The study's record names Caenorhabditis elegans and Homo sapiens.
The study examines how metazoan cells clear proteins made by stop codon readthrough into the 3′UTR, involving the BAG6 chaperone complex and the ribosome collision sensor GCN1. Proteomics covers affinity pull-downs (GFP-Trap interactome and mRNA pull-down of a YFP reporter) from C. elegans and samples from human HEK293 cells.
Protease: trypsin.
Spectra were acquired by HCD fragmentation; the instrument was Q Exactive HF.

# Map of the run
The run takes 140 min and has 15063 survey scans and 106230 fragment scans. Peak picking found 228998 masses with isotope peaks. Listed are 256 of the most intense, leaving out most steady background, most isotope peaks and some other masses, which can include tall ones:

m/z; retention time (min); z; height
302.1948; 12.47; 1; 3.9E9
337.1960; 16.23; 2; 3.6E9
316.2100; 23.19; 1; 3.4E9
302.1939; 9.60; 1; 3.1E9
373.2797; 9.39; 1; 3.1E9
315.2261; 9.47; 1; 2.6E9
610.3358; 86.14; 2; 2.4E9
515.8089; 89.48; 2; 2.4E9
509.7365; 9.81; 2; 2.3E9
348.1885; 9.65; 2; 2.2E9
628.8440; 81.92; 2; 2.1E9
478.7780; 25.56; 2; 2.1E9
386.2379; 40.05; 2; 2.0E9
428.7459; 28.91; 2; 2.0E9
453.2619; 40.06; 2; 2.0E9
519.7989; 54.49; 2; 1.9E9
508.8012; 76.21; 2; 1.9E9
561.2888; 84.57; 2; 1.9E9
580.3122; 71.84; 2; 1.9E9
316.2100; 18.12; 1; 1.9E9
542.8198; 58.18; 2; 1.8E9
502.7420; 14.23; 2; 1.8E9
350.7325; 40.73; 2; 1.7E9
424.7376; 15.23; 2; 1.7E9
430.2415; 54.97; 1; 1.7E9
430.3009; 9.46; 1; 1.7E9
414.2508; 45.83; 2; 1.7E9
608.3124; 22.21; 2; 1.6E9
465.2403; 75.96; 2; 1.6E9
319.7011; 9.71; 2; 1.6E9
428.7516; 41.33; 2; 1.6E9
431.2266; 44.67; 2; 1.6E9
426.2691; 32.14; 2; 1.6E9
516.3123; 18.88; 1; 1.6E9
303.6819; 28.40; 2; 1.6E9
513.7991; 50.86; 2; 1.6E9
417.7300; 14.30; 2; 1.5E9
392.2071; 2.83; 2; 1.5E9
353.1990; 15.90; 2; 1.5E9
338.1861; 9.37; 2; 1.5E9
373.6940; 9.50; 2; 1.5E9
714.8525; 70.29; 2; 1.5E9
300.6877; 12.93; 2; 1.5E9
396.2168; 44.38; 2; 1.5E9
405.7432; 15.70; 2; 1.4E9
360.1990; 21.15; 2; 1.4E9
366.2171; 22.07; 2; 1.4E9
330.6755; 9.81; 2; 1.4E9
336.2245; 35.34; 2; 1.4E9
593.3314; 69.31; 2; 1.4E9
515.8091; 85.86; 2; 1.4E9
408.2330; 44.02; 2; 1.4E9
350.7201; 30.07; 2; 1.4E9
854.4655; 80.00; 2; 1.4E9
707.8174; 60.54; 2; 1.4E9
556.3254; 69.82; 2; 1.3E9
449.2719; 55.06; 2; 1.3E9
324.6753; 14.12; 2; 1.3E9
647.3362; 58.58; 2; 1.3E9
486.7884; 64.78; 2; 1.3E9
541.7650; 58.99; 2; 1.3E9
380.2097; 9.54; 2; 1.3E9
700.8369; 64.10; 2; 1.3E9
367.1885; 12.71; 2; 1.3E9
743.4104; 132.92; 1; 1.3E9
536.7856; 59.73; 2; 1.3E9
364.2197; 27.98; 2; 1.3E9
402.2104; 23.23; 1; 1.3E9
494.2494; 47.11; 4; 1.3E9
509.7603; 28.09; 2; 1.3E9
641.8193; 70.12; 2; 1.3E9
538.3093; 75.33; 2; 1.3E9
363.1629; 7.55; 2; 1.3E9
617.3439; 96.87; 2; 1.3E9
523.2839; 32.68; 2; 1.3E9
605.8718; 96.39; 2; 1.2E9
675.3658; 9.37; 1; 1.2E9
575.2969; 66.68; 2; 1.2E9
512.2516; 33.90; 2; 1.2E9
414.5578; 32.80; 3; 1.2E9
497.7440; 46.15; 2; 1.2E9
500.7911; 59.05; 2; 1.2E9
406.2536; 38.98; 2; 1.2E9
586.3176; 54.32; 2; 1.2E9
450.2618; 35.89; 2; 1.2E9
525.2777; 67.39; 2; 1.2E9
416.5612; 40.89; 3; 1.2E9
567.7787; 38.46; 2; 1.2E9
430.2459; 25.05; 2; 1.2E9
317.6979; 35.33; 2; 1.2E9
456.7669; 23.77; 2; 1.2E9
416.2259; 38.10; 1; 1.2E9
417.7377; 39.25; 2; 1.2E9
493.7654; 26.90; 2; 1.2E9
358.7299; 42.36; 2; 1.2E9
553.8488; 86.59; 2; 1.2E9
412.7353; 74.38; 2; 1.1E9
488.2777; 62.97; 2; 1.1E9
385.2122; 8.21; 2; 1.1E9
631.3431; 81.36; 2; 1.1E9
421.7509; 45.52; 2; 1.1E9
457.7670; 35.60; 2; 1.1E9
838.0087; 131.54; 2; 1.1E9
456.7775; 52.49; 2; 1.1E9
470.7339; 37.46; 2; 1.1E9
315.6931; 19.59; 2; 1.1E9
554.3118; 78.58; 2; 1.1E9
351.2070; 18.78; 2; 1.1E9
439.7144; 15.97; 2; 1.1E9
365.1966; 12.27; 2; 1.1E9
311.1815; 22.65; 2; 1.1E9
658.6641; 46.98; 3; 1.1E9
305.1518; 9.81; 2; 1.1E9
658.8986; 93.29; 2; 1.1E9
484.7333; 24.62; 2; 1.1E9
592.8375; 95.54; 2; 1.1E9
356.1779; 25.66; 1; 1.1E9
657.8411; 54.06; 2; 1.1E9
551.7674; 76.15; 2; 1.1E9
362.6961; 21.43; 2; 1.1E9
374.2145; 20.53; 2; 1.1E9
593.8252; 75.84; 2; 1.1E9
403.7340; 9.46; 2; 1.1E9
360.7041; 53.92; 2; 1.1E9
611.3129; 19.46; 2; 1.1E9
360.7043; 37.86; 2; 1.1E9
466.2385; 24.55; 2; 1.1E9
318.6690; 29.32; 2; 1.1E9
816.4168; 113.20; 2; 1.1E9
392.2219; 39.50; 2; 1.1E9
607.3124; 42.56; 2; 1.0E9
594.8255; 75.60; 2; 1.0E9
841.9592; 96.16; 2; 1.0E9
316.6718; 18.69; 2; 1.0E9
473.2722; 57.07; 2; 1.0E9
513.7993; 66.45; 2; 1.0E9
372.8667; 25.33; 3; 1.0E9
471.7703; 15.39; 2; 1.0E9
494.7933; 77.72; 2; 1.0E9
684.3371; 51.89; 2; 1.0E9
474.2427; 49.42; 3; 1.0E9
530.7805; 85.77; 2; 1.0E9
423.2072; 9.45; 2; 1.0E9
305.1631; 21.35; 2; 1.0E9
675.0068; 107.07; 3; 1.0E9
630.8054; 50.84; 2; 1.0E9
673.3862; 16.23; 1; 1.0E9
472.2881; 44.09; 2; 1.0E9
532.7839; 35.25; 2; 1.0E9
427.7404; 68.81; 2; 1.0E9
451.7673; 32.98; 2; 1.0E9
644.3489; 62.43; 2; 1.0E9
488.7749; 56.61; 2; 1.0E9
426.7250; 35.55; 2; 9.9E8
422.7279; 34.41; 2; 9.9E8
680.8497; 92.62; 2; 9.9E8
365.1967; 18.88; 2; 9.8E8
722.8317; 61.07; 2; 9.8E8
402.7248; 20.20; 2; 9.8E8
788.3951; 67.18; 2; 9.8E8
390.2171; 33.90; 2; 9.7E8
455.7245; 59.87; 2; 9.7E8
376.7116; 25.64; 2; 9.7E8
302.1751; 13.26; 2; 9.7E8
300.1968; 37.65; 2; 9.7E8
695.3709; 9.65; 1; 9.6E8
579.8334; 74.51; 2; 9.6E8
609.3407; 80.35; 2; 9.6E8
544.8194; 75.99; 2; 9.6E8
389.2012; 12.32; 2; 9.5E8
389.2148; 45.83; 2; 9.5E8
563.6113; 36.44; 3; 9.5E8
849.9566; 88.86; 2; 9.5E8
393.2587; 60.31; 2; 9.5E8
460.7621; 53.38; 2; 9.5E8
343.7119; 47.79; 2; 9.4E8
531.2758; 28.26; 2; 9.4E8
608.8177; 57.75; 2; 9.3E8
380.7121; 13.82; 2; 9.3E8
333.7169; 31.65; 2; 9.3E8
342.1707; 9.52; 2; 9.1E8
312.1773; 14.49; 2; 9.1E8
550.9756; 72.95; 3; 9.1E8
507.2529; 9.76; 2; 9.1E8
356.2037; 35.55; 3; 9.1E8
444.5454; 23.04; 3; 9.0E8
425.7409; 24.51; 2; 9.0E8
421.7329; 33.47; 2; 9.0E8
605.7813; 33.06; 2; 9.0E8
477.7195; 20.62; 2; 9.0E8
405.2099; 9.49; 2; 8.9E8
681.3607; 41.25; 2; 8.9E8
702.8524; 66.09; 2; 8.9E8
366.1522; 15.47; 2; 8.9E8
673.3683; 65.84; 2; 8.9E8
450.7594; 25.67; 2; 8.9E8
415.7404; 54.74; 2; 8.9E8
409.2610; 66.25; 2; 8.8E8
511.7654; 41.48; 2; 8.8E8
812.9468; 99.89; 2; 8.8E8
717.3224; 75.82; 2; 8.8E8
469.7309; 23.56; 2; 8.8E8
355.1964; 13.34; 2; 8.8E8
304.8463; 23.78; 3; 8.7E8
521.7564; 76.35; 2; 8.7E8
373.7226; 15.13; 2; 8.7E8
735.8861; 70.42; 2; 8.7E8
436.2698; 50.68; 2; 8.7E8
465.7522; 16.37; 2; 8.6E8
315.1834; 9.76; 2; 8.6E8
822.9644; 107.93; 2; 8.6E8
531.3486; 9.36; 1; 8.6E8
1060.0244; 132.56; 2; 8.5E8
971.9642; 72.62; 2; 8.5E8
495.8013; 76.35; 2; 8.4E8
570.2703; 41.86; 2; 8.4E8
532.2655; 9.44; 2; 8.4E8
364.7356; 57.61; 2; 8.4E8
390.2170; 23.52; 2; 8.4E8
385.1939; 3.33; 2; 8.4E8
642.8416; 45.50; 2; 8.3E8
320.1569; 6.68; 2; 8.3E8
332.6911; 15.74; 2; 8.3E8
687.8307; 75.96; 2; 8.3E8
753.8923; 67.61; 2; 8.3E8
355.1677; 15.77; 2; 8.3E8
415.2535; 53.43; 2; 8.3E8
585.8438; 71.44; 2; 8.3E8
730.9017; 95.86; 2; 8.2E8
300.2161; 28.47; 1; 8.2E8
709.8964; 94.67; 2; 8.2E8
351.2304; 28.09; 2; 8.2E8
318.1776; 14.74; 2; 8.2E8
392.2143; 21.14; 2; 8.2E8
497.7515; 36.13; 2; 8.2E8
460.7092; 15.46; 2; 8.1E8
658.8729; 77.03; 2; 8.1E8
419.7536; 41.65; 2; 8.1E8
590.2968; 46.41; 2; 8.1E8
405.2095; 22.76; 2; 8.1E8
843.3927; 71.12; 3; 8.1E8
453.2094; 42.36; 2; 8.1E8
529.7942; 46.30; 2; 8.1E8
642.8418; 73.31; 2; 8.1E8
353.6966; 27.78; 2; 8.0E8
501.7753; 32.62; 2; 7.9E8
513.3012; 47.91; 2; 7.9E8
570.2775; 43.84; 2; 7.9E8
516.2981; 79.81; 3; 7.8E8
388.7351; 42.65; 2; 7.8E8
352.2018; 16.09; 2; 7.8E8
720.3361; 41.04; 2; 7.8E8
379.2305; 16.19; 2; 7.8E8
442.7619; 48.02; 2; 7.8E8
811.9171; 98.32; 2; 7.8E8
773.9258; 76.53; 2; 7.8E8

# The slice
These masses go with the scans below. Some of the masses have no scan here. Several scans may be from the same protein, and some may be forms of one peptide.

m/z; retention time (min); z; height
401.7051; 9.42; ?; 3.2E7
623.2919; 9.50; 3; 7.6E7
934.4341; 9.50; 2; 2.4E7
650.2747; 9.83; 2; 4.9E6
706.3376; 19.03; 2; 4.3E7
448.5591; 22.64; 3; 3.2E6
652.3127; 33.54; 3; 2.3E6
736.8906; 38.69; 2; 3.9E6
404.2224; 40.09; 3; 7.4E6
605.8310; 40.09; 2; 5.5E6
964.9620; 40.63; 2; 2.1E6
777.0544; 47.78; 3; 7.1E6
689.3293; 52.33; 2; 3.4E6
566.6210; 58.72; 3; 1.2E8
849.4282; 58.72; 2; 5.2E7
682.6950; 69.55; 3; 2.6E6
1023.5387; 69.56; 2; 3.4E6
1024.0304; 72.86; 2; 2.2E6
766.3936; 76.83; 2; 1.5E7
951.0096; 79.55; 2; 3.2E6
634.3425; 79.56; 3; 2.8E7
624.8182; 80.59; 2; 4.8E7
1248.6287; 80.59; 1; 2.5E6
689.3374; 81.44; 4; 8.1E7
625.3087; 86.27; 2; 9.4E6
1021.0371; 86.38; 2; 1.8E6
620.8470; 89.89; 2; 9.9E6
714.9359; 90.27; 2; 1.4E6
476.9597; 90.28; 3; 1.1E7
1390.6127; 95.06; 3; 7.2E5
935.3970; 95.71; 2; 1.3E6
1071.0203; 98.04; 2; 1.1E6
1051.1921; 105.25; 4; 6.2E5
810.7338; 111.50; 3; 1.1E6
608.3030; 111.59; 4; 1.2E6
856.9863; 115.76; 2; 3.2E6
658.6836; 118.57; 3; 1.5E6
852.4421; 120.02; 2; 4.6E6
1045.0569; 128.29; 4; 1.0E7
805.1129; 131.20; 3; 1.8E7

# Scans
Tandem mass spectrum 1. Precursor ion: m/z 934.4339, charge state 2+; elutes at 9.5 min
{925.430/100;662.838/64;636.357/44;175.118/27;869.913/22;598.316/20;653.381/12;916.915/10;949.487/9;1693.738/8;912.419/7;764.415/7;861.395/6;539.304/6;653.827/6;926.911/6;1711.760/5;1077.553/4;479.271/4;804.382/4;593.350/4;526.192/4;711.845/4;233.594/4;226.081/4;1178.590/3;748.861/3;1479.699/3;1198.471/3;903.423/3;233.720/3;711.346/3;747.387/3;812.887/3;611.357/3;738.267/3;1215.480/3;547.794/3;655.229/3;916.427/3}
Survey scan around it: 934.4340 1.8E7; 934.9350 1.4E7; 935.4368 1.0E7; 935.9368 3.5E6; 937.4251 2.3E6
Assignments: 175.118 -> y1 | 653.381 -> y5 | 547.794 -> y9 2+ | 598.316 -> y10 2+ | 662.838 -> y11 2+ | 748.861 -> y13 2+ | 812.887 -> y14 2+ | 869.913 -> y15 2+ | 1215.480 -> b11 | 1693.738 -> b15 | 539.304 -> y4-NH3 | 636.357 -> y5-NH3 | 764.415 -> y6-NH3 | 949.487 -> y8-NH3 | 1077.553 -> y9-NH3 | 1178.590 -> y10-NH3 | 653.827 -> y11-H2O 2+ | 711.346 -> y12-H2O 2+ | 1479.699 -> y13-NH3 | 804.382 -> y14-NH3 2+ | 861.395 -> y15-NH3 2+ | 226.081 -> b2-H2O | 526.192 -> b5-H2O | 655.229 -> b6-H2O | 925.430 -> prec-H2O 2+ | 479.271 -> int(PPQR) | 711.845 -> y12-H2O 2+ M+1
Call: ENQGDETQGQQPPQRR (confidence 99%)
Protein: Y-box-binding protein 1 (YBX1, P67809, Homo sapiens)

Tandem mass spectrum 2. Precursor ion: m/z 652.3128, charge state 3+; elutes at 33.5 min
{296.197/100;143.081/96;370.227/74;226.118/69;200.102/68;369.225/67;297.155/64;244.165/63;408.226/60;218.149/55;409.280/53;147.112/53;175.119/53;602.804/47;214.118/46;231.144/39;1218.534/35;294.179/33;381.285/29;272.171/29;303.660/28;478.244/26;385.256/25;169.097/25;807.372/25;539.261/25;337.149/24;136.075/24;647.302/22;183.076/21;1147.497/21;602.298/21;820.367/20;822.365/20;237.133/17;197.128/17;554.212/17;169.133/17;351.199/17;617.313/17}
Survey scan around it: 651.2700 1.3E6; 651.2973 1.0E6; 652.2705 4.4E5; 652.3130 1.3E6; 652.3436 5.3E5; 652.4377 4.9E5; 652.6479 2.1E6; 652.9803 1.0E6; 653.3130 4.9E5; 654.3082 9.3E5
Assignments: 147.112 -> y1 | 218.149 -> y2 | 822.365 -> y8 | 1147.497 -> y11 | 1218.534 -> y12 | 807.372 -> y16 2+ | 143.081 -> b2 | 214.118 -> b3 | 602.804 -> b13 2+ | 297.155 -> int(AQP)
Call: AAAQPQAVASTHAEAMSDAK (confidence 90%)
Protein: Armadillo repeat-containing X-linked protein 4 (ARMCX4, Q5H9R4, Homo sapiens)

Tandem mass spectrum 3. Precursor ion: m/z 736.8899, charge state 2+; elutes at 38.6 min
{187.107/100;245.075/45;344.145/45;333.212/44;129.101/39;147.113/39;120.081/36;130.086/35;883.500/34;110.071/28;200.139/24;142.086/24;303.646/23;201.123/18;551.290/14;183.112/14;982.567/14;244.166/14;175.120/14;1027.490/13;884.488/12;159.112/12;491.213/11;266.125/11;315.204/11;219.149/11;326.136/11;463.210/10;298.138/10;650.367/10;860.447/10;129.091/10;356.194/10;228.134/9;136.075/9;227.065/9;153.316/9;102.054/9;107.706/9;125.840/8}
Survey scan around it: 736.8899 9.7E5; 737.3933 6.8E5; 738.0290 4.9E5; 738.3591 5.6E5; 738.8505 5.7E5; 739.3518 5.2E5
Assignments: 147.113 -> y1 | 333.212 -> y2 | 883.500 -> y7 | 982.567 -> y8 | 245.075 -> b2 | 344.145 -> b3 | 491.213 -> b4 | 1027.490 -> b9 | 129.101 -> y1-H2O | 130.086 -> y1-NH3 | 315.204 -> y2-H2O | 227.065 -> b2-H2O | 326.136 -> b3-H2O | 102.054 -> a1 | 266.125 -> int(HQ) | 110.071 -> imm. H | 120.081 -> imm. F
Call: EDVFVHQTAIK(cm)K (confidence 75%)
Protein: Y-box-binding protein 1 (YBX1, P67809, Homo sapiens) (or a close relative), if the peptide is right

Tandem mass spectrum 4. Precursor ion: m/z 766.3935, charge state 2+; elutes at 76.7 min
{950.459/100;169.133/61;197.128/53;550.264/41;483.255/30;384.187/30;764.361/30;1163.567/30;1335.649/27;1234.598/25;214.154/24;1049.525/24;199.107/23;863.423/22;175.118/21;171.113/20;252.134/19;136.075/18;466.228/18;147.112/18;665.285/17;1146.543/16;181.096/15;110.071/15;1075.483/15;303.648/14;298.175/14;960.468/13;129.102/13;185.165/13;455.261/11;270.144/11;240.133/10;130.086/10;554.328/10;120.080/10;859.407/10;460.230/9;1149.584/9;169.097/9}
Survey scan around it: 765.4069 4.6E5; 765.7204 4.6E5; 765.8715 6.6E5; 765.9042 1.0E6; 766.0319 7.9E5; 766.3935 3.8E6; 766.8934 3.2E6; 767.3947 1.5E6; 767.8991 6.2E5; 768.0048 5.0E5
Assignments: no assignments
Call: unidentified

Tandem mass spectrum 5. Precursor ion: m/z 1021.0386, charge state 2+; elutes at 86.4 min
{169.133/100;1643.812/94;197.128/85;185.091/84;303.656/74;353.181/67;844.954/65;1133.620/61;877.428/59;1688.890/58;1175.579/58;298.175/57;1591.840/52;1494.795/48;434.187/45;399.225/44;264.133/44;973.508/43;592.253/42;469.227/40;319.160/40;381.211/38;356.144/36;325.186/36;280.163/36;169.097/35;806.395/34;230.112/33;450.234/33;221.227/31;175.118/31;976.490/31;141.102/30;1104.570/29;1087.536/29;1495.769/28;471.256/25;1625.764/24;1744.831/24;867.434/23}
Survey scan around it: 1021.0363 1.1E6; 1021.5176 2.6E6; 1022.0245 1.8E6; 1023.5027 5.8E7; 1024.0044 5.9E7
Assignments: 1133.620 -> y10 | 1494.795 -> y13 | 1591.840 -> y14 | 1688.890 -> y15 | 844.954 -> y15 2+ | 185.091 -> b2 | 353.181 -> b4 | 450.234 -> b5 | 471.256 -> y4-H2O | 264.133 -> b3-H2O | 325.186 -> a4
Call: PSPAPPPYTPPTHVLQTQI (confidence 90%)
Protein: Copine-8 (CPNE8, Q86YQ8, Homo sapiens)

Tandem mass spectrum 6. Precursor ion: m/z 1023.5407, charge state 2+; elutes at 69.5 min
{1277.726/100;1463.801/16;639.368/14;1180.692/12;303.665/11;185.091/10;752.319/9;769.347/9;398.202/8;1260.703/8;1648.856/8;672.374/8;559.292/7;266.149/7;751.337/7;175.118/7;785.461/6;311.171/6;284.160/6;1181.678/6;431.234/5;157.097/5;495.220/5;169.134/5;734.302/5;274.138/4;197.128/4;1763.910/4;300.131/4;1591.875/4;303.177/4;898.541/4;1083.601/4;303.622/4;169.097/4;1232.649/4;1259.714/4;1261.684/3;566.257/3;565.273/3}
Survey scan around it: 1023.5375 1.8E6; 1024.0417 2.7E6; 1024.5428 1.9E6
Assignments: 175.118 -> y1 | 303.177 -> y2 | 431.234 -> y3 | 559.292 -> y4 | 672.374 -> y5 | 785.461 -> y6 | 898.541 -> y7 | 1180.692 -> y10 | 1277.726 -> y11 | 639.368 -> y11 2+ | 1463.801 -> y13 | 1591.875 -> y15 | 1648.856 -> y16 | 185.091 -> b2 | 284.160 -> b3 | 398.202 -> b4 | 769.347 -> b9 | 1260.703 -> y11-NH3 | 266.149 -> b3-H2O | 495.220 -> b6-NH3 | 565.273 -> b7-H2O | 566.257 -> b7-NH3 | 751.337 -> b9-H2O | 752.319 -> b9-NH3 | 157.097 -> a2 | 169.134 -> int(PV-CO) | 197.128 -> int(PV) | 300.131 -> int(NGGA) | 311.171 -> int(PVN)
Call: SPVNGGAGEPPGQLLLQQQR (confidence 99%)
Protein: Tubulin polyglutamylase complex subunit 1 (TPGS1, Q6ZTW0, Homo sapiens)

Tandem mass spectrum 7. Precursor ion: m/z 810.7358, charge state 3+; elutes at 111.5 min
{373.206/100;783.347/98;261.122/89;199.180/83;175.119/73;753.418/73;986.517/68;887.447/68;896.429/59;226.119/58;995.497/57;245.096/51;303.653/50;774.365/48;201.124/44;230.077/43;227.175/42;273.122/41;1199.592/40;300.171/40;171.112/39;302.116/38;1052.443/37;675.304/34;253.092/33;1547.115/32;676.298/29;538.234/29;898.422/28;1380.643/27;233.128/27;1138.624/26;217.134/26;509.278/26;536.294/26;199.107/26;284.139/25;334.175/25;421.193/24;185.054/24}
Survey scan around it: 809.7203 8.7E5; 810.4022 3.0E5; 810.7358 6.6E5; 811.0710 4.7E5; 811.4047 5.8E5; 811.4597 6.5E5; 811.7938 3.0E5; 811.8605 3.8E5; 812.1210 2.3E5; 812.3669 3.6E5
Assignments: 175.119 -> y1 | 783.347 -> y6 | 896.429 -> y7 | 995.497 -> y8 | 1199.592 -> y10 | 253.092 -> b2 | 538.234 -> b4 | 675.304 -> b5 | 774.365 -> b6 | 887.447 -> b7 | 986.517 -> b8 | 273.122 -> y2-NH3 | 302.116 -> int(PM(ox)G)
Call: DHWVHVLVPM(ox)GFVIGC(cam)YLDR as its M+1 isotope (confidence 98%)
Protein: NADH dehydrogenase [ubiquinone] 1 beta subcomplex subunit 1 (NDUFB1, O75438, Homo sapiens)

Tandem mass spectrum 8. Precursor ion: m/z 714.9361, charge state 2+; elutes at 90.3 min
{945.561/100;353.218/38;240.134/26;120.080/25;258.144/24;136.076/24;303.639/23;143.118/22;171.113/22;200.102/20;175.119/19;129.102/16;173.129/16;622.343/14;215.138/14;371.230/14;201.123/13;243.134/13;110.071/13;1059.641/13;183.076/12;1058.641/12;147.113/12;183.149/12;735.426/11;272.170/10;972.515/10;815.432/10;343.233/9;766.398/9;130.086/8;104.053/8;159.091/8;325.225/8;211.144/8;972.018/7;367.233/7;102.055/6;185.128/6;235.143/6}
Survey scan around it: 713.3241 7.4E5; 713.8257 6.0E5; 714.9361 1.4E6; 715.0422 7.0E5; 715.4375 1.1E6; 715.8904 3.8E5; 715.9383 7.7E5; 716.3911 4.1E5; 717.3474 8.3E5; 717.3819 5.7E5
Assignments: 175.119 -> y1 | 272.170 -> y2 | 622.343 -> y6 | 735.426 -> y7 | 945.561 -> y9 | 171.113 -> b2 | 258.144 -> b3 | 371.230 -> b4 | 1058.641 -> b11 | 240.134 -> b3-H2O | 353.218 -> b4-H2O | 143.118 -> a2 | 343.233 -> a4 | 173.129 -> int(SI-CO) | 183.149 -> int(LP-CO) | 201.123 -> int(SI) | 211.144 -> int(LP) | 110.071 -> imm. H | 1059.641 -> b11 M+1
Call: AVSILPLLGHGVPR (confidence 99%)
Protein: WW domain-binding protein 11 (WBP11, Q9Y2W2, Homo sapiens)

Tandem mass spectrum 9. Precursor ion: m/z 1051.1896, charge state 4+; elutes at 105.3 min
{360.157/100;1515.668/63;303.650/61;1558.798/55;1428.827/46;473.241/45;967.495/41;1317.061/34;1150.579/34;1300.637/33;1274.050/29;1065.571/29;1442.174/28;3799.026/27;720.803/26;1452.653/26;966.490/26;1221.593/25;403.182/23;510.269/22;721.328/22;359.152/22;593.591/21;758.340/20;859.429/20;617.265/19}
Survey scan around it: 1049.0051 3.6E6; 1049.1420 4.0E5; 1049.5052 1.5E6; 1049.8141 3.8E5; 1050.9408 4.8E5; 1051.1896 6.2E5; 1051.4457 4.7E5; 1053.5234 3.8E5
Assignments: no assignments
Call: unassigned

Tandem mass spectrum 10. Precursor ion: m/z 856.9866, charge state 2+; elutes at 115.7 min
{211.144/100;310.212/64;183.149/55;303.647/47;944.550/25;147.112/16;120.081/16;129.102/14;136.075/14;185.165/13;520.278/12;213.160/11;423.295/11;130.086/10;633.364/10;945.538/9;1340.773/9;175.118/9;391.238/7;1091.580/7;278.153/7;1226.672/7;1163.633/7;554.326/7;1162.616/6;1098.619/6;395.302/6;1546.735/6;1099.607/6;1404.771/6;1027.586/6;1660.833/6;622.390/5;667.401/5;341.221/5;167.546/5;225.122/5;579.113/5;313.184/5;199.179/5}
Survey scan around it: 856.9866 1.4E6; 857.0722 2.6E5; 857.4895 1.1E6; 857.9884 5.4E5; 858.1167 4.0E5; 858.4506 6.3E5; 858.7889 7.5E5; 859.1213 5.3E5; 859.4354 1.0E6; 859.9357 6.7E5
Assignments: 147.112 -> y1 | 278.153 -> y2 | 391.238 -> y3 | 520.278 -> y4 | 633.364 -> y5 | 944.550 -> y8 | 1091.580 -> y9 | 1162.616 -> y10 | 211.144 -> b2 | 310.212 -> b3 | 423.295 -> b4 | 622.390 -> b6 | 129.102 -> y1-H2O | 130.086 -> y1-NH3 | 1027.586 -> y9-CH4SO | 1098.619 -> y10-CH4SO | 1226.672 -> y11-CH4SO | 183.149 -> a2 | 395.302 -> a4 | 185.165 -> int(LV-CO) | 213.160 -> int(LV) | 313.184 -> int(IQA) | 667.401 -> int(PTLIEL)
Call: PLVIQAM(ox)PTLIELMK (confidence 99%)
Protein: Importin subunit beta-1 (KPNB1, Q14974, Homo sapiens)

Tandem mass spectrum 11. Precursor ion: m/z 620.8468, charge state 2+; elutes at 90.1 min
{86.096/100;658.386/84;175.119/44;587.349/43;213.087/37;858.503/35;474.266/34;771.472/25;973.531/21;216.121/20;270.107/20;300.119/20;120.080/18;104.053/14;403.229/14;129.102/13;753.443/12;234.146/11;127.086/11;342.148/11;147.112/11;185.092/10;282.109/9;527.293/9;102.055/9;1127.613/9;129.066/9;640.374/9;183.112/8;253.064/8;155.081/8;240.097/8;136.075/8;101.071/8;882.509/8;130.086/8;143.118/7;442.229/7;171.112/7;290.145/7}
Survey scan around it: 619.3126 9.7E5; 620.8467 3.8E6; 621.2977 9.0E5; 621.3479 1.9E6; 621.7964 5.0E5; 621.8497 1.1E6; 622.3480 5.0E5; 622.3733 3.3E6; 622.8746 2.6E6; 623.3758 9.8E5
Assignments: 175.119 -> y1 | 290.145 -> y2 | 403.229 -> y3 | 474.266 -> y4 | 587.349 -> y5 | 658.386 -> y6 | 771.472 -> y7 | 858.503 -> y8 | 973.531 -> y9 | 1127.613 -> y11 | 171.112 -> b2 | 640.374 -> y6-H2O | 143.118 -> a2 | 127.086 -> int(GP-CO) | 155.081 -> int(GP) | 185.092 -> int(PD-CO) | 213.087 -> int(PD) | 270.107 -> int(GPD) | 282.109 -> int(PDS-H2O) | 300.119 -> int(PDS) | 86.096 -> imm. L/I
Call: LGPDSLALALDR (confidence 99%)
Protein: Tubulin polyglutamylase complex subunit 1 (TPGS1, Q6ZTW0, Homo sapiens)

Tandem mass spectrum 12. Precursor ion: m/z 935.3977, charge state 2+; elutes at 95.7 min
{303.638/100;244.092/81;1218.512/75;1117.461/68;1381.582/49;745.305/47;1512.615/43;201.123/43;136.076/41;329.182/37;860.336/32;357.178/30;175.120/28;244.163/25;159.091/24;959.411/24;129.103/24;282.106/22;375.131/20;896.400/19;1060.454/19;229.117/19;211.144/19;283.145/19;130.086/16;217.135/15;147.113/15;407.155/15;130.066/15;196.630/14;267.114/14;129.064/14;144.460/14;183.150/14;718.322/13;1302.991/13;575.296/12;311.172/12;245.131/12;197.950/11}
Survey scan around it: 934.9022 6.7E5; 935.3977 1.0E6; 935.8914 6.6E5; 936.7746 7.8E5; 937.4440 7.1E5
Assignments: no assignments
Call: not identified

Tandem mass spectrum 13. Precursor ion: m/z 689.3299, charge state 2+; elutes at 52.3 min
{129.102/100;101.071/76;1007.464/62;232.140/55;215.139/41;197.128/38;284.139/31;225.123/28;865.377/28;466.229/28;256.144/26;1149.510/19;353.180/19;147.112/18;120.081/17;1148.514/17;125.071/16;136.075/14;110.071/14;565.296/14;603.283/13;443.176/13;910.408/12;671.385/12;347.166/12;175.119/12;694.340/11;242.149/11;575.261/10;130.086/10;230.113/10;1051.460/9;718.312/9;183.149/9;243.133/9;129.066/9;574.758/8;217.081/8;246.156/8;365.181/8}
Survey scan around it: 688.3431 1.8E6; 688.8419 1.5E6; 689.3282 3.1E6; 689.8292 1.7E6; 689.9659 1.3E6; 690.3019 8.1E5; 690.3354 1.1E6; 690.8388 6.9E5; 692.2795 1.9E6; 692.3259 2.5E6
Assignments: 147.112 -> y1 | 365.181 -> y2 | 466.229 -> y3 | 565.296 -> y4 | 694.340 -> y5 | 910.408 -> y7 | 1007.464 -> y8 | 243.133 -> b2 | 129.102 -> y1-H2O | 130.086 -> y1-NH3 | 225.123 -> b2-H2O | 353.180 -> b3-H2O | 215.139 -> a2 | 443.176 -> int(PSEE) | 101.071 -> imm. Q
Call: ELQPSEEVTW(diox)K (confidence 90%)
Protein: NADH dehydrogenase [ubiquinone] 1 beta subcomplex subunit 1 (NDUFB1, O75438, Homo sapiens)

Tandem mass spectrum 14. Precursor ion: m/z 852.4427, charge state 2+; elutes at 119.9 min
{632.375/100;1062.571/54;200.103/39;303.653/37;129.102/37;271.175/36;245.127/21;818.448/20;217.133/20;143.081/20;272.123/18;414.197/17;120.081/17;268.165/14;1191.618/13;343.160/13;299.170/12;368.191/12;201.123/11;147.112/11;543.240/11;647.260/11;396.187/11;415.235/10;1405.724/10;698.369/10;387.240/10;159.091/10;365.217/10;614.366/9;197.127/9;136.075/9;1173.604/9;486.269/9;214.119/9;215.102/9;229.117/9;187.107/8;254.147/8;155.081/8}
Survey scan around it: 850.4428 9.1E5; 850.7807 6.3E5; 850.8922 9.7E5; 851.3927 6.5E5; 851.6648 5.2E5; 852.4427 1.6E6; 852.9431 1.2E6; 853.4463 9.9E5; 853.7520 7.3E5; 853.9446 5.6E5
Assignments: 147.112 -> y1 | 365.217 -> y3 | 632.375 -> y6 | 818.448 -> y7 | 1062.571 -> y9 | 1191.618 -> y10 | 1405.724 -> y12 | 143.081 -> b2 | 200.103 -> b3 | 299.170 -> b4 | 414.197 -> b5 | 129.102 -> y1-H2O | 201.123 -> y2-NH3 | 1173.604 -> y10-H2O | 396.187 -> b5-H2O | 271.175 -> a4 | 155.081 -> int(PG) | 187.107 -> int(VN(deam)-CO) | 215.102 -> int(VN(deam)) | 217.133 -> int(PF-CO) | 229.117 -> int(VE) | 245.127 -> int(PF) | 268.165 -> int(PGL) | 272.123 -> int(GVN(deam)) | 343.160 -> int(AGVN(deam)) | 415.235 -> int(PGLF) | 486.269 -> int(PGLFA) | 698.369 -> int(PFWPGL) | 120.081 -> imm. F | 159.091 -> imm. W
Call: AAGVN(deam)VEPFWPGLFAK (confidence 99%)
Protein: Large ribosomal subunit protein P1 (RPLP1, P05386, Homo sapiens)

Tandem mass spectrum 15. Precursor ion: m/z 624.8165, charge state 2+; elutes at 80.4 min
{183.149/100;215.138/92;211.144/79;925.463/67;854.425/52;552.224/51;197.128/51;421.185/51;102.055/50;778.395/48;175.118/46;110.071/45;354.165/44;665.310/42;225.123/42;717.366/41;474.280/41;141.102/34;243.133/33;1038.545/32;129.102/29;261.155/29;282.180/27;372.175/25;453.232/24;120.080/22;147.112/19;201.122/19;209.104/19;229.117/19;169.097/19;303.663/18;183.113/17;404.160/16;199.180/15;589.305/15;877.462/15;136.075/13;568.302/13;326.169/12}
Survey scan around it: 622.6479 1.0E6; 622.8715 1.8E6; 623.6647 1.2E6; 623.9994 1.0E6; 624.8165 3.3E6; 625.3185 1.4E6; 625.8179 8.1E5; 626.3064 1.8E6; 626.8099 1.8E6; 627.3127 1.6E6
Assignments: 147.112 -> y1 | 261.155 -> y2 | 421.185 -> y3 | 552.224 -> y4 | 665.310 -> y5 | 778.395 -> y6 | 877.462 -> y7 | 243.133 -> b2 | 372.175 -> b3 | 129.102 -> y1-H2O | 404.160 -> y3-NH3 | 225.123 -> b2-H2O | 354.165 -> b3-H2O | 453.232 -> b4-H2O | 102.055 -> a1 | 215.138 -> a2 | 201.122 -> int(EV-CO) | 229.117 -> int(EV)
Call: ELEVLLMC(cam)NK (confidence 99%)
Protein: Large ribosomal subunit protein eL32 (RPL32, P62910, Homo sapiens)

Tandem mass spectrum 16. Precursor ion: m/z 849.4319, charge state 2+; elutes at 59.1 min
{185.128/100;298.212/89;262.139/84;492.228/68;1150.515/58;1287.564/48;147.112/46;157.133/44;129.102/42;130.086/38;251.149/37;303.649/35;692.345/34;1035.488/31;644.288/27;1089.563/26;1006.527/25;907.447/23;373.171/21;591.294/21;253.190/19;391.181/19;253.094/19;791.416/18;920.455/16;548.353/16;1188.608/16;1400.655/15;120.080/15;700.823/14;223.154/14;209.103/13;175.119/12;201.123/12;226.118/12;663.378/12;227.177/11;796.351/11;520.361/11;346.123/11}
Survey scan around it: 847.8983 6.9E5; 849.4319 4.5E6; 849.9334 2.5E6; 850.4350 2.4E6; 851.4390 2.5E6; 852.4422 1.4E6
Assignments: 147.112 -> y1 | 262.139 -> y2 | 391.181 -> y3 | 492.228 -> y4 | 591.294 -> y5 | 692.345 -> y6 | 791.416 -> y7 | 920.455 -> y8 | 1035.488 -> y9 | 1150.515 -> y10 | 1287.564 -> y11 | 644.288 -> y11 2+ | 1400.655 -> y12 | 700.823 -> y12 2+ | 185.128 -> b2 | 298.212 -> b3 | 548.353 -> b5 | 663.378 -> b6 | 907.447 -> b8 | 1006.527 -> b9 | 129.102 -> y1-H2O | 130.086 -> y1-NH3 | 373.171 -> y3-H2O | 1089.563 -> b10-H2O | 1188.608 -> b11-H2O | 157.133 -> a2 | 520.361 -> a5 | 201.123 -> int(VT) | 223.154 -> int(LH-CO) | 227.177 -> int(LI) | 251.149 -> int(LH) | 253.094 -> int(HD) | 346.123 -> int(TED)
Call: ALILHDDEVTVTEDK (confidence 99%)
Protein: Large ribosomal subunit protein P1 (RPLP1, P05386, Homo sapiens)

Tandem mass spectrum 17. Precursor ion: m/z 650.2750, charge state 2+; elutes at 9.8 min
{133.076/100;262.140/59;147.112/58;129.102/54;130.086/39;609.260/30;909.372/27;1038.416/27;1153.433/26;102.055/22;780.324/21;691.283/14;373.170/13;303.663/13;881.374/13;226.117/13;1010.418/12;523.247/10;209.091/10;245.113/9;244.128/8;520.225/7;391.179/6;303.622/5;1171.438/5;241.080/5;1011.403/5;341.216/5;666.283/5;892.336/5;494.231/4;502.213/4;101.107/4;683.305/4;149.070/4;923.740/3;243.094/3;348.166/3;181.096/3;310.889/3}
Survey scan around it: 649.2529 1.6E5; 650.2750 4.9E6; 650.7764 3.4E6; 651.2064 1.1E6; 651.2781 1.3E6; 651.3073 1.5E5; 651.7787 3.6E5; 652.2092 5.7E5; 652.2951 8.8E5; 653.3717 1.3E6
Assignments: 147.112 -> y1 | 262.140 -> y2 | 391.179 -> y3 | 520.225 -> y4 | 691.283 -> y6 | 209.091 -> b2 | 494.231 -> b4 | 609.260 -> b5 | 666.283 -> b6 | 780.324 -> b7 | 909.372 -> b8 | 1038.416 -> b9 | 1153.433 -> b10 | 129.102 -> y1-H2O | 130.086 -> y1-NH3 | 244.128 -> y2-H2O | 245.113 -> y2-NH3 | 373.170 -> y3-H2O | 502.213 -> y4-H2O | 348.166 -> b3-NH3 | 892.336 -> b8-NH3 | 181.096 -> a2 | 881.374 -> a8 | 1010.418 -> a9 | 101.107 -> imm. K | 102.055 -> imm. E
Call: (pyro)-QPREDGNEEDK (confidence 99%)
Protein: Y-box-binding protein 1 (YBX1, P67809, Homo sapiens)

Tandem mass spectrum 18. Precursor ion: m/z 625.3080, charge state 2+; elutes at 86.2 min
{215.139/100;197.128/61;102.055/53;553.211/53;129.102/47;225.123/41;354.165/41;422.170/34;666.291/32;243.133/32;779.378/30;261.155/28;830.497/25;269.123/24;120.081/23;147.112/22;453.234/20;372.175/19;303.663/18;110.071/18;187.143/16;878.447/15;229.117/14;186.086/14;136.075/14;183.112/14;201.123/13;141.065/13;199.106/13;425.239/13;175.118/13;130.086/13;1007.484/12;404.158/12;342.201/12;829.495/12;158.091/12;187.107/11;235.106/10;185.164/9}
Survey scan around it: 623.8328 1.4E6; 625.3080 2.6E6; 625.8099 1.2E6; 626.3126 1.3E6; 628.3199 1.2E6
Compared with scan 15, the neutral mass is about 0.98 Da heavier. Shared peaks include scan 15's b2, b3 and y1. Moved by the same mass: that scan's y3 to 422.170, y4 to 553.211, y5 to 666.291, y6 to 779.378, y7 to 878.447.
Assignments: 147.112 -> y1 | 422.170 -> y3 | 553.211 -> y4 | 666.291 -> y5 | 779.378 -> y6 | 878.447 -> y7 | 1007.484 -> y8 | 243.133 -> b2 | 372.175 -> b3 | 129.102 -> y1-H2O | 130.086 -> y1-NH3 | 404.158 -> y3-H2O | 225.123 -> b2-H2O | 354.165 -> b3-H2O | 453.234 -> b4-H2O | 102.055 -> a1 | 215.139 -> a2 | 201.123 -> int(EV-CO) | 229.117 -> int(EV) | 342.201 -> int(LEV)
Call: ELEVLLMC(cam)N(deam)K (confidence 98%)
Protein: Large ribosomal subunit protein eL32 (RPL32, P62910, Homo sapiens)

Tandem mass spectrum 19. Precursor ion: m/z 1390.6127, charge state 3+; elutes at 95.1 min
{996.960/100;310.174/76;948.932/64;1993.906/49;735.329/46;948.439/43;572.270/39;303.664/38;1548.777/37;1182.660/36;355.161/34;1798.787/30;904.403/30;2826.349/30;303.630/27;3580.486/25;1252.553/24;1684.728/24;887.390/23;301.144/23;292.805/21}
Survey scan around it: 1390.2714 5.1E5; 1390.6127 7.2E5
Assignments: 310.174 -> y2 | 572.270 -> y4 | 735.329 -> y5 | 1798.787 -> y16 | 948.439 -> y17 2+ | 996.960 -> y18 2+ | 904.403 -> b7 | 1684.728 -> y15-NH3 | 887.390 -> b7-NH3 | 355.161 -> int(PEQ) | 948.932 -> y17 2+ M+1
Call: YQQLQNEEESGEPEQAAGDAPPPYSSISAESAAYFDYK as its M+3 isotope (confidence 55%)
Protein: NEDD4 family-interacting protein 1 (NDFIP1, Q9BT67, Homo sapiens), if the peptide is right

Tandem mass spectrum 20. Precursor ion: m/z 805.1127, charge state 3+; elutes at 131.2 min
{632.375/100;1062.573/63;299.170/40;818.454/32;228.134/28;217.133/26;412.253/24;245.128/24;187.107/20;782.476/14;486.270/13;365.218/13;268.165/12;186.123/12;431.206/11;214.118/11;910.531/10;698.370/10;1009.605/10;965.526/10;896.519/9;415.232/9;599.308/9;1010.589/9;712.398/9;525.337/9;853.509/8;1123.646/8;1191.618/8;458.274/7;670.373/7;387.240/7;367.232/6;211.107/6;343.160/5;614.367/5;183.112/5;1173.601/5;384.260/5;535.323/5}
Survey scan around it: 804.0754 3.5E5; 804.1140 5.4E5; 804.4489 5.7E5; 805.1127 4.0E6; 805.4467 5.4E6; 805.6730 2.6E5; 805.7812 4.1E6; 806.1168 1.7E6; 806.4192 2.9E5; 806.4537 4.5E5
Compared with scan 14, the neutral mass is about 709.45 Da heavier. Shared peaks include that scan's y3, y6, y7, y9 and y10. Shifted by that mass: scan 14's b5 to 1123.646 (b11 here).
Assignments: 365.218 -> y3 | 183.112 -> y3 2+ | 535.323 -> y5 | 268.165 -> y5 2+ | 632.375 -> y6 | 818.454 -> y7 | 965.526 -> y8 | 1062.573 -> y9 | 1191.618 -> y10 | 228.134 -> b2 | 299.170 -> b3 | 412.253 -> b4 | 525.337 -> b5 | 782.476 -> b7 | 853.509 -> b8 | 910.531 -> b9 | 1009.605 -> b10 | 1123.646 -> b11 | 1173.601 -> y10-H2O | 211.107 -> b2-NH3 | 384.260 -> a4 | 186.123 -> int(VN-CO) | 214.118 -> int(VN) | 217.133 -> int(PF-CO) | 245.128 -> int(PF) | 343.160 -> int(NVE) | 415.232 -> int(PGLF) | 431.206 -> int(PFW) | 486.270 -> int(PGLFA)
Call: INALIK(cm)AAGVNVEPFWPGLFAK (confidence 75%)
Protein: Large ribosomal subunit protein P1 (RPLP1, P05386, Homo sapiens), if the peptide is right

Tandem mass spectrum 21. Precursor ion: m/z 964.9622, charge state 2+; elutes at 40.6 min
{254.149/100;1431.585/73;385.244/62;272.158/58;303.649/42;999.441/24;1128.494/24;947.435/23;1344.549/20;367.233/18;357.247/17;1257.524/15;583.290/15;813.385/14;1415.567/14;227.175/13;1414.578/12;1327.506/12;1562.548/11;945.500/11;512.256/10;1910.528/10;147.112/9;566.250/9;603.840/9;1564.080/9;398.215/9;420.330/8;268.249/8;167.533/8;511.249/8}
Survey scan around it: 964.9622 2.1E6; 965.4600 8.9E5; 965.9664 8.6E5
Assignments: 147.112 -> y1 | 398.215 -> y3 | 512.256 -> y4 | 583.290 -> y5 | 813.385 -> y7 | 999.441 -> y9 | 1128.494 -> y10 | 1257.524 -> y11 | 1344.549 -> y12 | 1431.585 -> y13 | 272.158 -> b3 | 385.244 -> b4 | 1327.506 -> y12-NH3 | 1414.578 -> y13-NH3 | 254.149 -> b3-H2O | 367.233 -> b4-H2O | 357.247 -> a4 | 227.175 -> int(IL)
Call: GTILISSEEGETEANNHK (confidence 99%)
Protein: SUMO-activating enzyme subunit 2 (UBA2, Q9UBT2, Homo sapiens)

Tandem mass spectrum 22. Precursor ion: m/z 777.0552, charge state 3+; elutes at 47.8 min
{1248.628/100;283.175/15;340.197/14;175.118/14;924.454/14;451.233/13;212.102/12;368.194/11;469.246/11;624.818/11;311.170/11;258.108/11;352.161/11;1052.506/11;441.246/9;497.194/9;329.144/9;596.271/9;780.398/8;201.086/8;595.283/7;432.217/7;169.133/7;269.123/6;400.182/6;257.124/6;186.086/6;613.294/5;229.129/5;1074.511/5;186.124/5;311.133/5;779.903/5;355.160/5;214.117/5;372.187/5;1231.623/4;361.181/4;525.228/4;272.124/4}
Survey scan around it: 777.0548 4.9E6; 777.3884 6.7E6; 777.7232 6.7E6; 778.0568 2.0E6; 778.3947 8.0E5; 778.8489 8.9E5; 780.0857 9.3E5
Assignments: 175.118 -> y1 | 361.181 -> y3 | 432.217 -> y4 | 595.283 -> y5 | 780.398 -> y6 | 924.454 -> y8 | 1052.506 -> y9 | 1248.628 -> y11 | 624.818 -> y11 2+ | 779.903 -> y15 2+ | 258.108 -> b3 | 329.144 -> b4 | 400.182 -> b5 | 613.294 -> b7 | 311.133 -> b4-H2O | 497.194 -> b6-NH3 | 596.271 -> b7-NH3 | 372.187 -> a5 | 186.086 -> int(AN) | 186.124 -> int(NV-CO) | 201.086 -> int(AE) | 212.102 -> int(GPG) | 214.117 -> int(NV) | 257.124 -> int(AAN) | 269.123 -> int(GPGG) | 272.124 -> int(AEA) | 311.170 -> int(PGGV)
Call: GAEAANVTGPGGVPVQGSK(cam)YAADR (confidence 75%)
Protein: Y-box-binding protein 1 (YBX1, P67809, Homo sapiens), if the peptide is right

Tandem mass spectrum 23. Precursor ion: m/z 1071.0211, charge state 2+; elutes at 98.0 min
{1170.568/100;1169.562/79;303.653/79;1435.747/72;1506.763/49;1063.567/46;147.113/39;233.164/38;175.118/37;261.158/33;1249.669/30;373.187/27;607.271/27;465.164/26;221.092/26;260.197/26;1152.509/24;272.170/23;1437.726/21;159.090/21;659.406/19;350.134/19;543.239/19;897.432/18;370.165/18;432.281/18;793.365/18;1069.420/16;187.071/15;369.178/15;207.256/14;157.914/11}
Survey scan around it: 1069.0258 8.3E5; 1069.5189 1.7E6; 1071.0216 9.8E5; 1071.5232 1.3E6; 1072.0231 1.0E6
Assignments: 147.113 -> y1 | 260.197 -> y2 | 432.281 -> y4 | 659.406 -> y6 | 1063.567 -> y9 | 1249.669 -> y11 | 1435.747 -> y13 | 1506.763 -> y14 | 221.092 -> b2 | 350.134 -> b3 | 465.164 -> b4
Call: YGEDGLAGESVEFQNLATLK (confidence 99%)
Protein: DNA-directed RNA polymerase II subunit RPB1 (POLR2A, P24928, Homo sapiens)

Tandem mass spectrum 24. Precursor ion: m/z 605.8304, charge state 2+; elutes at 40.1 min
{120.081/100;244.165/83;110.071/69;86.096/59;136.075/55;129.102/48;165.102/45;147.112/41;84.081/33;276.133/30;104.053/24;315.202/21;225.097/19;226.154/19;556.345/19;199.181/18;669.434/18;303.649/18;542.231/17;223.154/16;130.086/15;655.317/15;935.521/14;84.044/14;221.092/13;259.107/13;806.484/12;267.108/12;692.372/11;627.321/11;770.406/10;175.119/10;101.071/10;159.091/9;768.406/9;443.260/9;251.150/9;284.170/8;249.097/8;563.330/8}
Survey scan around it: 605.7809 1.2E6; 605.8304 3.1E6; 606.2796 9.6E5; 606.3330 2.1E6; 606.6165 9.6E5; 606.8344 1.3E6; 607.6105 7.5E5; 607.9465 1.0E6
Assignments: 147.112 -> y1 | 244.165 -> y2 | 315.202 -> y3 | 443.260 -> y4 | 556.345 -> y5 | 669.434 -> y6 | 806.484 -> y7 | 935.521 -> y8 | 276.133 -> b2 | 542.231 -> b4 | 655.317 -> b5 | 768.406 -> b6 | 129.102 -> y1-H2O | 130.086 -> y1-NH3 | 226.154 -> y2-H2O | 259.107 -> b2-NH3 | 627.321 -> a5 | 223.154 -> int(HI-CO) | 249.097 -> int(EH-H2O) | 251.150 -> int(HI) | 267.108 -> int(EH) | 84.044 -> imm. E-H2O | 84.081 -> imm. K-NH3 | 86.096 -> imm. L/I | 101.071 -> imm. Q | 110.071 -> imm. H | 120.081 -> imm. F
Call: FQEHIIQAPK (confidence 99%)
Protein: Cysteine and histidine-rich domain-containing protein 1 (CHORDC1, Q9UHD1, Homo sapiens)

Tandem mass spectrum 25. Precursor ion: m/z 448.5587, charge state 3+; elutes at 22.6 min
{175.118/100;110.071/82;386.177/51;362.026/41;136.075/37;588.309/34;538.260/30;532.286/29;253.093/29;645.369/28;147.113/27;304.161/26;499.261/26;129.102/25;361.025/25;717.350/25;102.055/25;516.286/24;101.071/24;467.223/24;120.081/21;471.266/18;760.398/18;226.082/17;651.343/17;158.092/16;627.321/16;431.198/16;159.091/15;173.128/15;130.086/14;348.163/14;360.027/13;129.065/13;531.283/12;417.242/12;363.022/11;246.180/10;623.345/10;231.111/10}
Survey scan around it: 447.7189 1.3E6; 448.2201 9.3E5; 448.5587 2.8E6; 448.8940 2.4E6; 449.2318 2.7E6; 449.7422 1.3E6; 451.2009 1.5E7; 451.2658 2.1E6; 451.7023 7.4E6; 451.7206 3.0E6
Assignments: 175.118 -> y1 | 304.161 -> y2 | 417.242 -> y3 | 531.283 -> y4 | 588.309 -> y5 | 717.350 -> y6 | 386.177 -> b3 | 499.261 -> b4 | 627.321 -> b5 | 158.092 -> y1-NH3 | 471.266 -> a4 | 101.071 -> imm. Q | 102.055 -> imm. E
Call: DRNLQEGNLER (confidence 99%)
Protein: Transmembrane emp24 domain-containing protein 1 (TMED1, Q13445, Homo sapiens)

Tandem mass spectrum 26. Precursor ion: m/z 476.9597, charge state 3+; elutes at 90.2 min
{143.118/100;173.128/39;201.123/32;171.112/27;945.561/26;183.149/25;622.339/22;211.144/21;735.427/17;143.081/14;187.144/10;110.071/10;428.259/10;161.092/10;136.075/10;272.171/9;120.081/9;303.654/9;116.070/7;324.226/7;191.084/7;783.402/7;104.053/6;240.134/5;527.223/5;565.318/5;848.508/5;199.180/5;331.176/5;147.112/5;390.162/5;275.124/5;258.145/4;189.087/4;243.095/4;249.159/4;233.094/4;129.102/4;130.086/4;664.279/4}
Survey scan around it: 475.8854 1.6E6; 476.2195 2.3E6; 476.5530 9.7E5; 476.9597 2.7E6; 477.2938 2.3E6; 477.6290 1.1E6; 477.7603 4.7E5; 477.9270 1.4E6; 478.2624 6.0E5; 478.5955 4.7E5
The same neutral mass as scan 8, in a different charge state and at about the same time. Recurring here: scan 8's b2, b3, y2, y6, y7 and y9.
Assignments: 272.171 -> y2 | 428.259 -> y4 | 565.318 -> y5 | 622.339 -> y6 | 735.427 -> y7 | 848.508 -> y8 | 945.561 -> y9 | 171.112 -> b2 | 258.145 -> b3 | 240.134 -> b3-H2O | 143.118 -> a2 | 173.128 -> int(SI-CO) | 183.149 -> int(LP-CO) | 201.123 -> int(SI) | 211.144 -> int(LP) | 324.226 -> int(ILP) | 110.071 -> imm. H
Call: AVSILPLLGHGVPR (confidence 99%)
Protein: WW domain-binding protein 11 (WBP11, Q9Y2W2, Homo sapiens)

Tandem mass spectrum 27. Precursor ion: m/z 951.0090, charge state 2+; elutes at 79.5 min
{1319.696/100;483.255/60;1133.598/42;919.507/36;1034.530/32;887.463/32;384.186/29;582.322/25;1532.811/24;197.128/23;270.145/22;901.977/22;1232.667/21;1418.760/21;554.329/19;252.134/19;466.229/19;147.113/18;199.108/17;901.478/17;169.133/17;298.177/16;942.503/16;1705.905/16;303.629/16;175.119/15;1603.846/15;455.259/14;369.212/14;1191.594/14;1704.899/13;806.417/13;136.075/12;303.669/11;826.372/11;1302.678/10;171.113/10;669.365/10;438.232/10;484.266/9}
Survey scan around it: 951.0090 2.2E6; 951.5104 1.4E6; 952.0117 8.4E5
Assignments: 147.113 -> y1 | 806.417 -> y6 | 919.507 -> y7 | 1034.530 -> y8 | 1133.598 -> y9 | 1232.667 -> y10 | 1319.696 -> y11 | 1418.760 -> y12 | 1532.811 -> y13 | 1603.846 -> y14 | 1704.899 -> y15 | 901.478 -> y16 2+ | 197.128 -> b2 | 298.177 -> b3 | 369.212 -> b4 | 483.255 -> b5 | 582.322 -> b6 | 1302.678 -> y11-NH3 | 466.229 -> b5-NH3 | 169.133 -> a2 | 455.259 -> a5 | 554.329 -> a6 | 942.503 -> prec-NH3 2+ | 171.113 -> int(PT-CO) | 199.108 -> int(PT) | 252.134 -> int(PTA-H2O) | 270.145 -> int(PTA) | 384.186 -> int(PTAN) | 901.977 -> y16 2+ M+1 | 1705.905 -> y15 M+1
Call: VPTANVSVVDLTC(cam)RLEK (confidence 99%)
Protein: Glyceraldehyde-3-phosphate dehydrogenase (GAPDH, P04406, Homo sapiens)

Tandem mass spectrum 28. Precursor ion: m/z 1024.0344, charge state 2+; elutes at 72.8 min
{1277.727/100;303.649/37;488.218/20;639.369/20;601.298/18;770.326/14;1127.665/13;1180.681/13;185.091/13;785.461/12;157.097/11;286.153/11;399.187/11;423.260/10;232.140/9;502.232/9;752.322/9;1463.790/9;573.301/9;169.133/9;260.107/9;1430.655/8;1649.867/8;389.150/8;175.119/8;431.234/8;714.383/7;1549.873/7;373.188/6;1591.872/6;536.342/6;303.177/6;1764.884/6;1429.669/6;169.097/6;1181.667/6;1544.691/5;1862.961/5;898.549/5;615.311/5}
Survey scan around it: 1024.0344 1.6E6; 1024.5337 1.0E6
Relative to scan 6, this peptide measures about 0.99 Da heavier. The peaks in common include that scan's y2, y3, y6, y7, y10, y11, y11 2+ and y13. Shifted by that mass: scan 6's b4 to 399.187, b9 to 770.326.
Assignments: 175.119 -> y1 | 303.177 -> y2 | 431.234 -> y3 | 785.461 -> y6 | 898.549 -> y7 | 1180.681 -> y10 | 1277.727 -> y11 | 639.369 -> y11 2+ | 1463.790 -> y13 | 1862.961 -> y18 | 185.091 -> b2 | 399.187 -> b4 | 770.326 -> b9 | 286.153 -> y2-NH3 | 752.322 -> b9-H2O | 157.097 -> a2
Call: SPVN(deam)GGAGEPPGQLLLQQQR (confidence 95%)
Protein: Tubulin polyglutamylase complex subunit 1 (TPGS1, Q6ZTW0, Homo sapiens)

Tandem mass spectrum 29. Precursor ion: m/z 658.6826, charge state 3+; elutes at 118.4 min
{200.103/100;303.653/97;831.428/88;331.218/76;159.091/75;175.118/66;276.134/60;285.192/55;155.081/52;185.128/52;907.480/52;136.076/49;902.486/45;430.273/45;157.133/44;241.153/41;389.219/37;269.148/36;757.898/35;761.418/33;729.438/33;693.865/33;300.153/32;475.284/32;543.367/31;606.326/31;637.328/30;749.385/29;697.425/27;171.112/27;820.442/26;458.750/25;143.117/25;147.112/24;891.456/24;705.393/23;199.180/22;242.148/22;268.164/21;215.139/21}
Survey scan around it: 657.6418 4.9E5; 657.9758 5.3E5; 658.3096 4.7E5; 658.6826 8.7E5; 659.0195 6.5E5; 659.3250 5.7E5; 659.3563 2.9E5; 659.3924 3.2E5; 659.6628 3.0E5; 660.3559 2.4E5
Assignments: 175.118 -> y1 | 331.218 -> y2 | 458.750 -> y9 2+ | 637.328 -> y12 2+ | 693.865 -> y13 2+ | 757.898 -> y14 2+ | 831.428 -> y15 2+ | 200.103 -> b3 | 749.385 -> y14-NH3 2+ | 891.456 -> b18-H2O 2+ | 242.148 -> int(GAL) | 389.219 -> int(LFQ)
Call: AGALFQLLEDSAAAVADRR (confidence 90%)
Protein: Tubulin polyglutamylase complex subunit 1 (TPGS1, Q6ZTW0, Homo sapiens)

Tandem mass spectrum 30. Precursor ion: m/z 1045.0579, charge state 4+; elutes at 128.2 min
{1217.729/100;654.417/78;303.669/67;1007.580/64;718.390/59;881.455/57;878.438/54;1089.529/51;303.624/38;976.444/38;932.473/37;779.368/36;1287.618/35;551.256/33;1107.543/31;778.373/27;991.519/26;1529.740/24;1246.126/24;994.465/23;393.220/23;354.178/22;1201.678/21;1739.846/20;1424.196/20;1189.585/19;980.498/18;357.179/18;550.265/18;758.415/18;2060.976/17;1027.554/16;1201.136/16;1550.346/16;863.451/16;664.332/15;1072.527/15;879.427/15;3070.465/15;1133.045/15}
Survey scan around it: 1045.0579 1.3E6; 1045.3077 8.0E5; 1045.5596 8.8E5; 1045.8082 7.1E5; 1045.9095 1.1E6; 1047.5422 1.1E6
Assignments: 654.417 -> y6 | 1007.580 -> y10 | 1217.729 -> y12 | 550.265 -> b5 | 778.373 -> b7 | 994.465 -> b9 | 1107.543 -> b10 | 1529.740 -> b14 | 879.427 -> b16 2+ | 1133.045 -> b21 2+ | 1189.585 -> b22 2+ | 1246.126 -> b23 2+ | 1424.196 -> b26 2+ | 1201.678 -> y23-H2O 2+ | 976.444 -> b9-H2O | 1089.529 -> b10-H2O | 1739.846 -> b16-H2O | 354.178 -> int(PGAQ)
Call: NAQHVEVESIPLPDMPHAPSN(deam)ILIQDIPLPGAQPPSILK (confidence 75%)
Protein: WW domain-binding protein 11 (WBP11, Q9Y2W2, Homo sapiens), if the peptide is right

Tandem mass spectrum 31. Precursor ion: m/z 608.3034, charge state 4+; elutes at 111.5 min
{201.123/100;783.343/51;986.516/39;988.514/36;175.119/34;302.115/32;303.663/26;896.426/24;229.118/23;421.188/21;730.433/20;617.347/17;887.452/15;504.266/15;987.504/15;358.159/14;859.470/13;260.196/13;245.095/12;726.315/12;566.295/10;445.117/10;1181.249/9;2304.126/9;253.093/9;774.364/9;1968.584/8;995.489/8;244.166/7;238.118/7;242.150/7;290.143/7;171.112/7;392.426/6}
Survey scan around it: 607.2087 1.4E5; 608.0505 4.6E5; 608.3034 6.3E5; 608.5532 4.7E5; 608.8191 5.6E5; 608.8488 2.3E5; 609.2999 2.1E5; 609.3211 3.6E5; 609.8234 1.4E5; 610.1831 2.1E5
Assignments: 175.119 -> y1 | 290.143 -> y2 | 566.295 -> y4 | 726.315 -> y5 | 783.343 -> y6 | 896.426 -> y7 | 995.489 -> y8 | 253.093 -> b2 | 774.364 -> b6 | 887.452 -> b7 | 986.516 -> b8 | 987.504 -> y17-NH3 2+ | 302.115 -> int(PM(ox)G)
Call: DHWVHVLVPM(ox)GFVIGC(cam)YLDR as its M+1 isotope (confidence 98%)
Protein: NADH dehydrogenase [ubiquinone] 1 beta subcomplex subunit 1 (NDUFB1, O75438, Homo sapiens)

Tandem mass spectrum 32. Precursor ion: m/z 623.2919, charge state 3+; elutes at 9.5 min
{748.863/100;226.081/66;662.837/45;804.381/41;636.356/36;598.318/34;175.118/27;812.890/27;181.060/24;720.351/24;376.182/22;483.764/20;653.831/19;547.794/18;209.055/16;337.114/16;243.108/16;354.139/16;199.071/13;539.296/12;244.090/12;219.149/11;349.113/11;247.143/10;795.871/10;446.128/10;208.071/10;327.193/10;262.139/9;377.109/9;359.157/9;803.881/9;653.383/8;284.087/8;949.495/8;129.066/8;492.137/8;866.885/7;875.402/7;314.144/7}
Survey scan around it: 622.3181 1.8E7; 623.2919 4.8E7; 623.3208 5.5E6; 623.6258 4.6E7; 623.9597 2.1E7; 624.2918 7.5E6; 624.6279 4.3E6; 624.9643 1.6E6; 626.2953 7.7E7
The same neutral mass as scan 1, at another charge and at about the same time. Recurring here: that scan's y1, y5, y9 2+, y10 2+, y11 2+, y13 2+ and y14 2+.
Assignments: 175.118 -> y1 | 653.383 -> y5 | 327.193 -> y5 2+ | 483.764 -> y8 2+ | 547.794 -> y9 2+ | 598.318 -> y10 2+ | 662.837 -> y11 2+ | 720.351 -> y12 2+ | 748.863 -> y13 2+ | 812.890 -> y14 2+ | 244.090 -> b2 | 636.356 -> y5-NH3 | 949.495 -> y8-NH3 | 653.831 -> y11-H2O 2+ | 803.881 -> y14-H2O 2+ | 804.381 -> y14-NH3 2+ | 226.081 -> b2-H2O | 354.139 -> b3-H2O | 243.108 -> int(NQ) | 314.144 -> int(QGQ) | 359.157 -> int(ETQ)
Call: ENQGDETQGQQPPQRR (confidence 99%)
Protein: Y-box-binding protein 1 (YBX1, P67809, Homo sapiens)

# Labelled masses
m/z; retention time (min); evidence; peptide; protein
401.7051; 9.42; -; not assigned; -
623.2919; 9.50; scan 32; ENQGDETQGQQPPQRR; YBX1
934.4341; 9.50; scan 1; ENQGDETQGQQPPQRR; YBX1
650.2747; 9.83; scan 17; (pyro)-QPREDGNEEDK; YBX1
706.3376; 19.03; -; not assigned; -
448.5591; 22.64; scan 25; DRNLQEGNLER; TMED1
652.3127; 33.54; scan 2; AAAQPQAVASTHAEAMSDAK; ARMCX4
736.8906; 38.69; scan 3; EDVFVHQTAIK(cm)K (uncertain); YBX1 (or a close relative), if the peptide is right
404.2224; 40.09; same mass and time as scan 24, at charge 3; FQEHIIQAPK; CHORDC1
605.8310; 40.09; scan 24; FQEHIIQAPK; CHORDC1
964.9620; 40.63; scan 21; GTILISSEEGETEANNHK; UBA2
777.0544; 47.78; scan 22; GAEAANVTGPGGVPVQGSK(cam)YAADR (uncertain); YBX1, if the peptide is right
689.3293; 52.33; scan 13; ELQPSEEVTW(diox)K; NDUFB1
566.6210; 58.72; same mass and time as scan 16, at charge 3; ALILHDDEVTVTEDK; RPLP1
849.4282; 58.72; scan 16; ALILHDDEVTVTEDK; RPLP1
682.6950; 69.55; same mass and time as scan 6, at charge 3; SPVNGGAGEPPGQLLLQQQR; TPGS1
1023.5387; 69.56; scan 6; SPVNGGAGEPPGQLLLQQQR; TPGS1
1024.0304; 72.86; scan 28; SPVN(deam)GGAGEPPGQLLLQQQR; TPGS1
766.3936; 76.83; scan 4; not assigned; -
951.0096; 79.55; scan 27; VPTANVSVVDLTC(cam)RLEK; GAPDH
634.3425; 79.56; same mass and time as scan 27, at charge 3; VPTANVSVVDLTC(cam)RLEK; GAPDH
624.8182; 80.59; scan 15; ELEVLLMC(cam)NK; RPL32
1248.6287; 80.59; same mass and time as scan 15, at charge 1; ELEVLLMC(cam)NK; RPL32
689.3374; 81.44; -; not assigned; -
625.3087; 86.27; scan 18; ELEVLLMC(cam)N(deam)K; RPL32
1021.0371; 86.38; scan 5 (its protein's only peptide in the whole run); PSPAPPPYTPPTHVLQTQI; CPNE8 (rests on one peptide)
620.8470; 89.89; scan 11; LGPDSLALALDR; TPGS1
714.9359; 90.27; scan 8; AVSILPLLGHGVPR; WBP11
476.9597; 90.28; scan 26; AVSILPLLGHGVPR; WBP11
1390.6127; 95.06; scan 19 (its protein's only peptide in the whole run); YQQLQNEEESGEPEQAAGDAPPPYSSISAESAAYFDYK as its M+3 isotope (uncertain); NDFIP1, if the peptide is right (rests on one peptide)
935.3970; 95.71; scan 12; not assigned; -
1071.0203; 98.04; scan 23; YGEDGLAGESVEFQNLATLK; POLR2A
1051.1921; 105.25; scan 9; not assigned; -
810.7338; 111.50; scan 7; DHWVHVLVPM(ox)GFVIGC(cam)YLDR as its M+1 isotope; NDUFB1
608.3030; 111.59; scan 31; DHWVHVLVPM(ox)GFVIGC(cam)YLDR as its M+1 isotope; NDUFB1
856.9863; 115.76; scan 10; PLVIQAM(ox)PTLIELMK; KPNB1
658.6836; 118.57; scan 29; AGALFQLLEDSAAAVADRR; TPGS1
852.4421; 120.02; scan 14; AAGVN(deam)VEPFWPGLFAK; RPLP1
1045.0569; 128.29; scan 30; NAQHVEVESIPLPDMPHAPSN(deam)ILIQDIPLPGAQPPSILK (uncertain); WBP11, if the peptide is right
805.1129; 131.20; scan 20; INALIK(cm)AAGVNVEPFWPGLFAK (uncertain); RPLP1, if the peptide is right

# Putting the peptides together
- Scans 1, 17 and 32: 2 peptides of Y-box-binding protein 1 (YBX1, P67809, Homo sapiens). These scans cover residues 254-280 of its 324 residues. Scans 3 and 22 may belong here too.
- Scans 6, 11, 28 and 29: 3 peptides of Tubulin polyglutamylase complex subunit 1 (TPGS1, Q6ZTW0, Homo sapiens). These scans cover residues 78-97, 198-216 and 247-258 of its 290 residues.
- Scans 7, 13 and 31: 2 peptides of NADH dehydrogenase [ubiquinone] 1 beta subcomplex subunit 1 (NDUFB1, O75438, Homo sapiens). These scans cover residues 10-29 and 48-58 of its 58 residues.
- Scans 14 and 16: 2 peptides of Large ribosomal subunit protein P1 (RPLP1, P05386, Homo sapiens). These scans cover residues 13-27 and 34-49 of its 114 residues. Scan 20 may belong here too.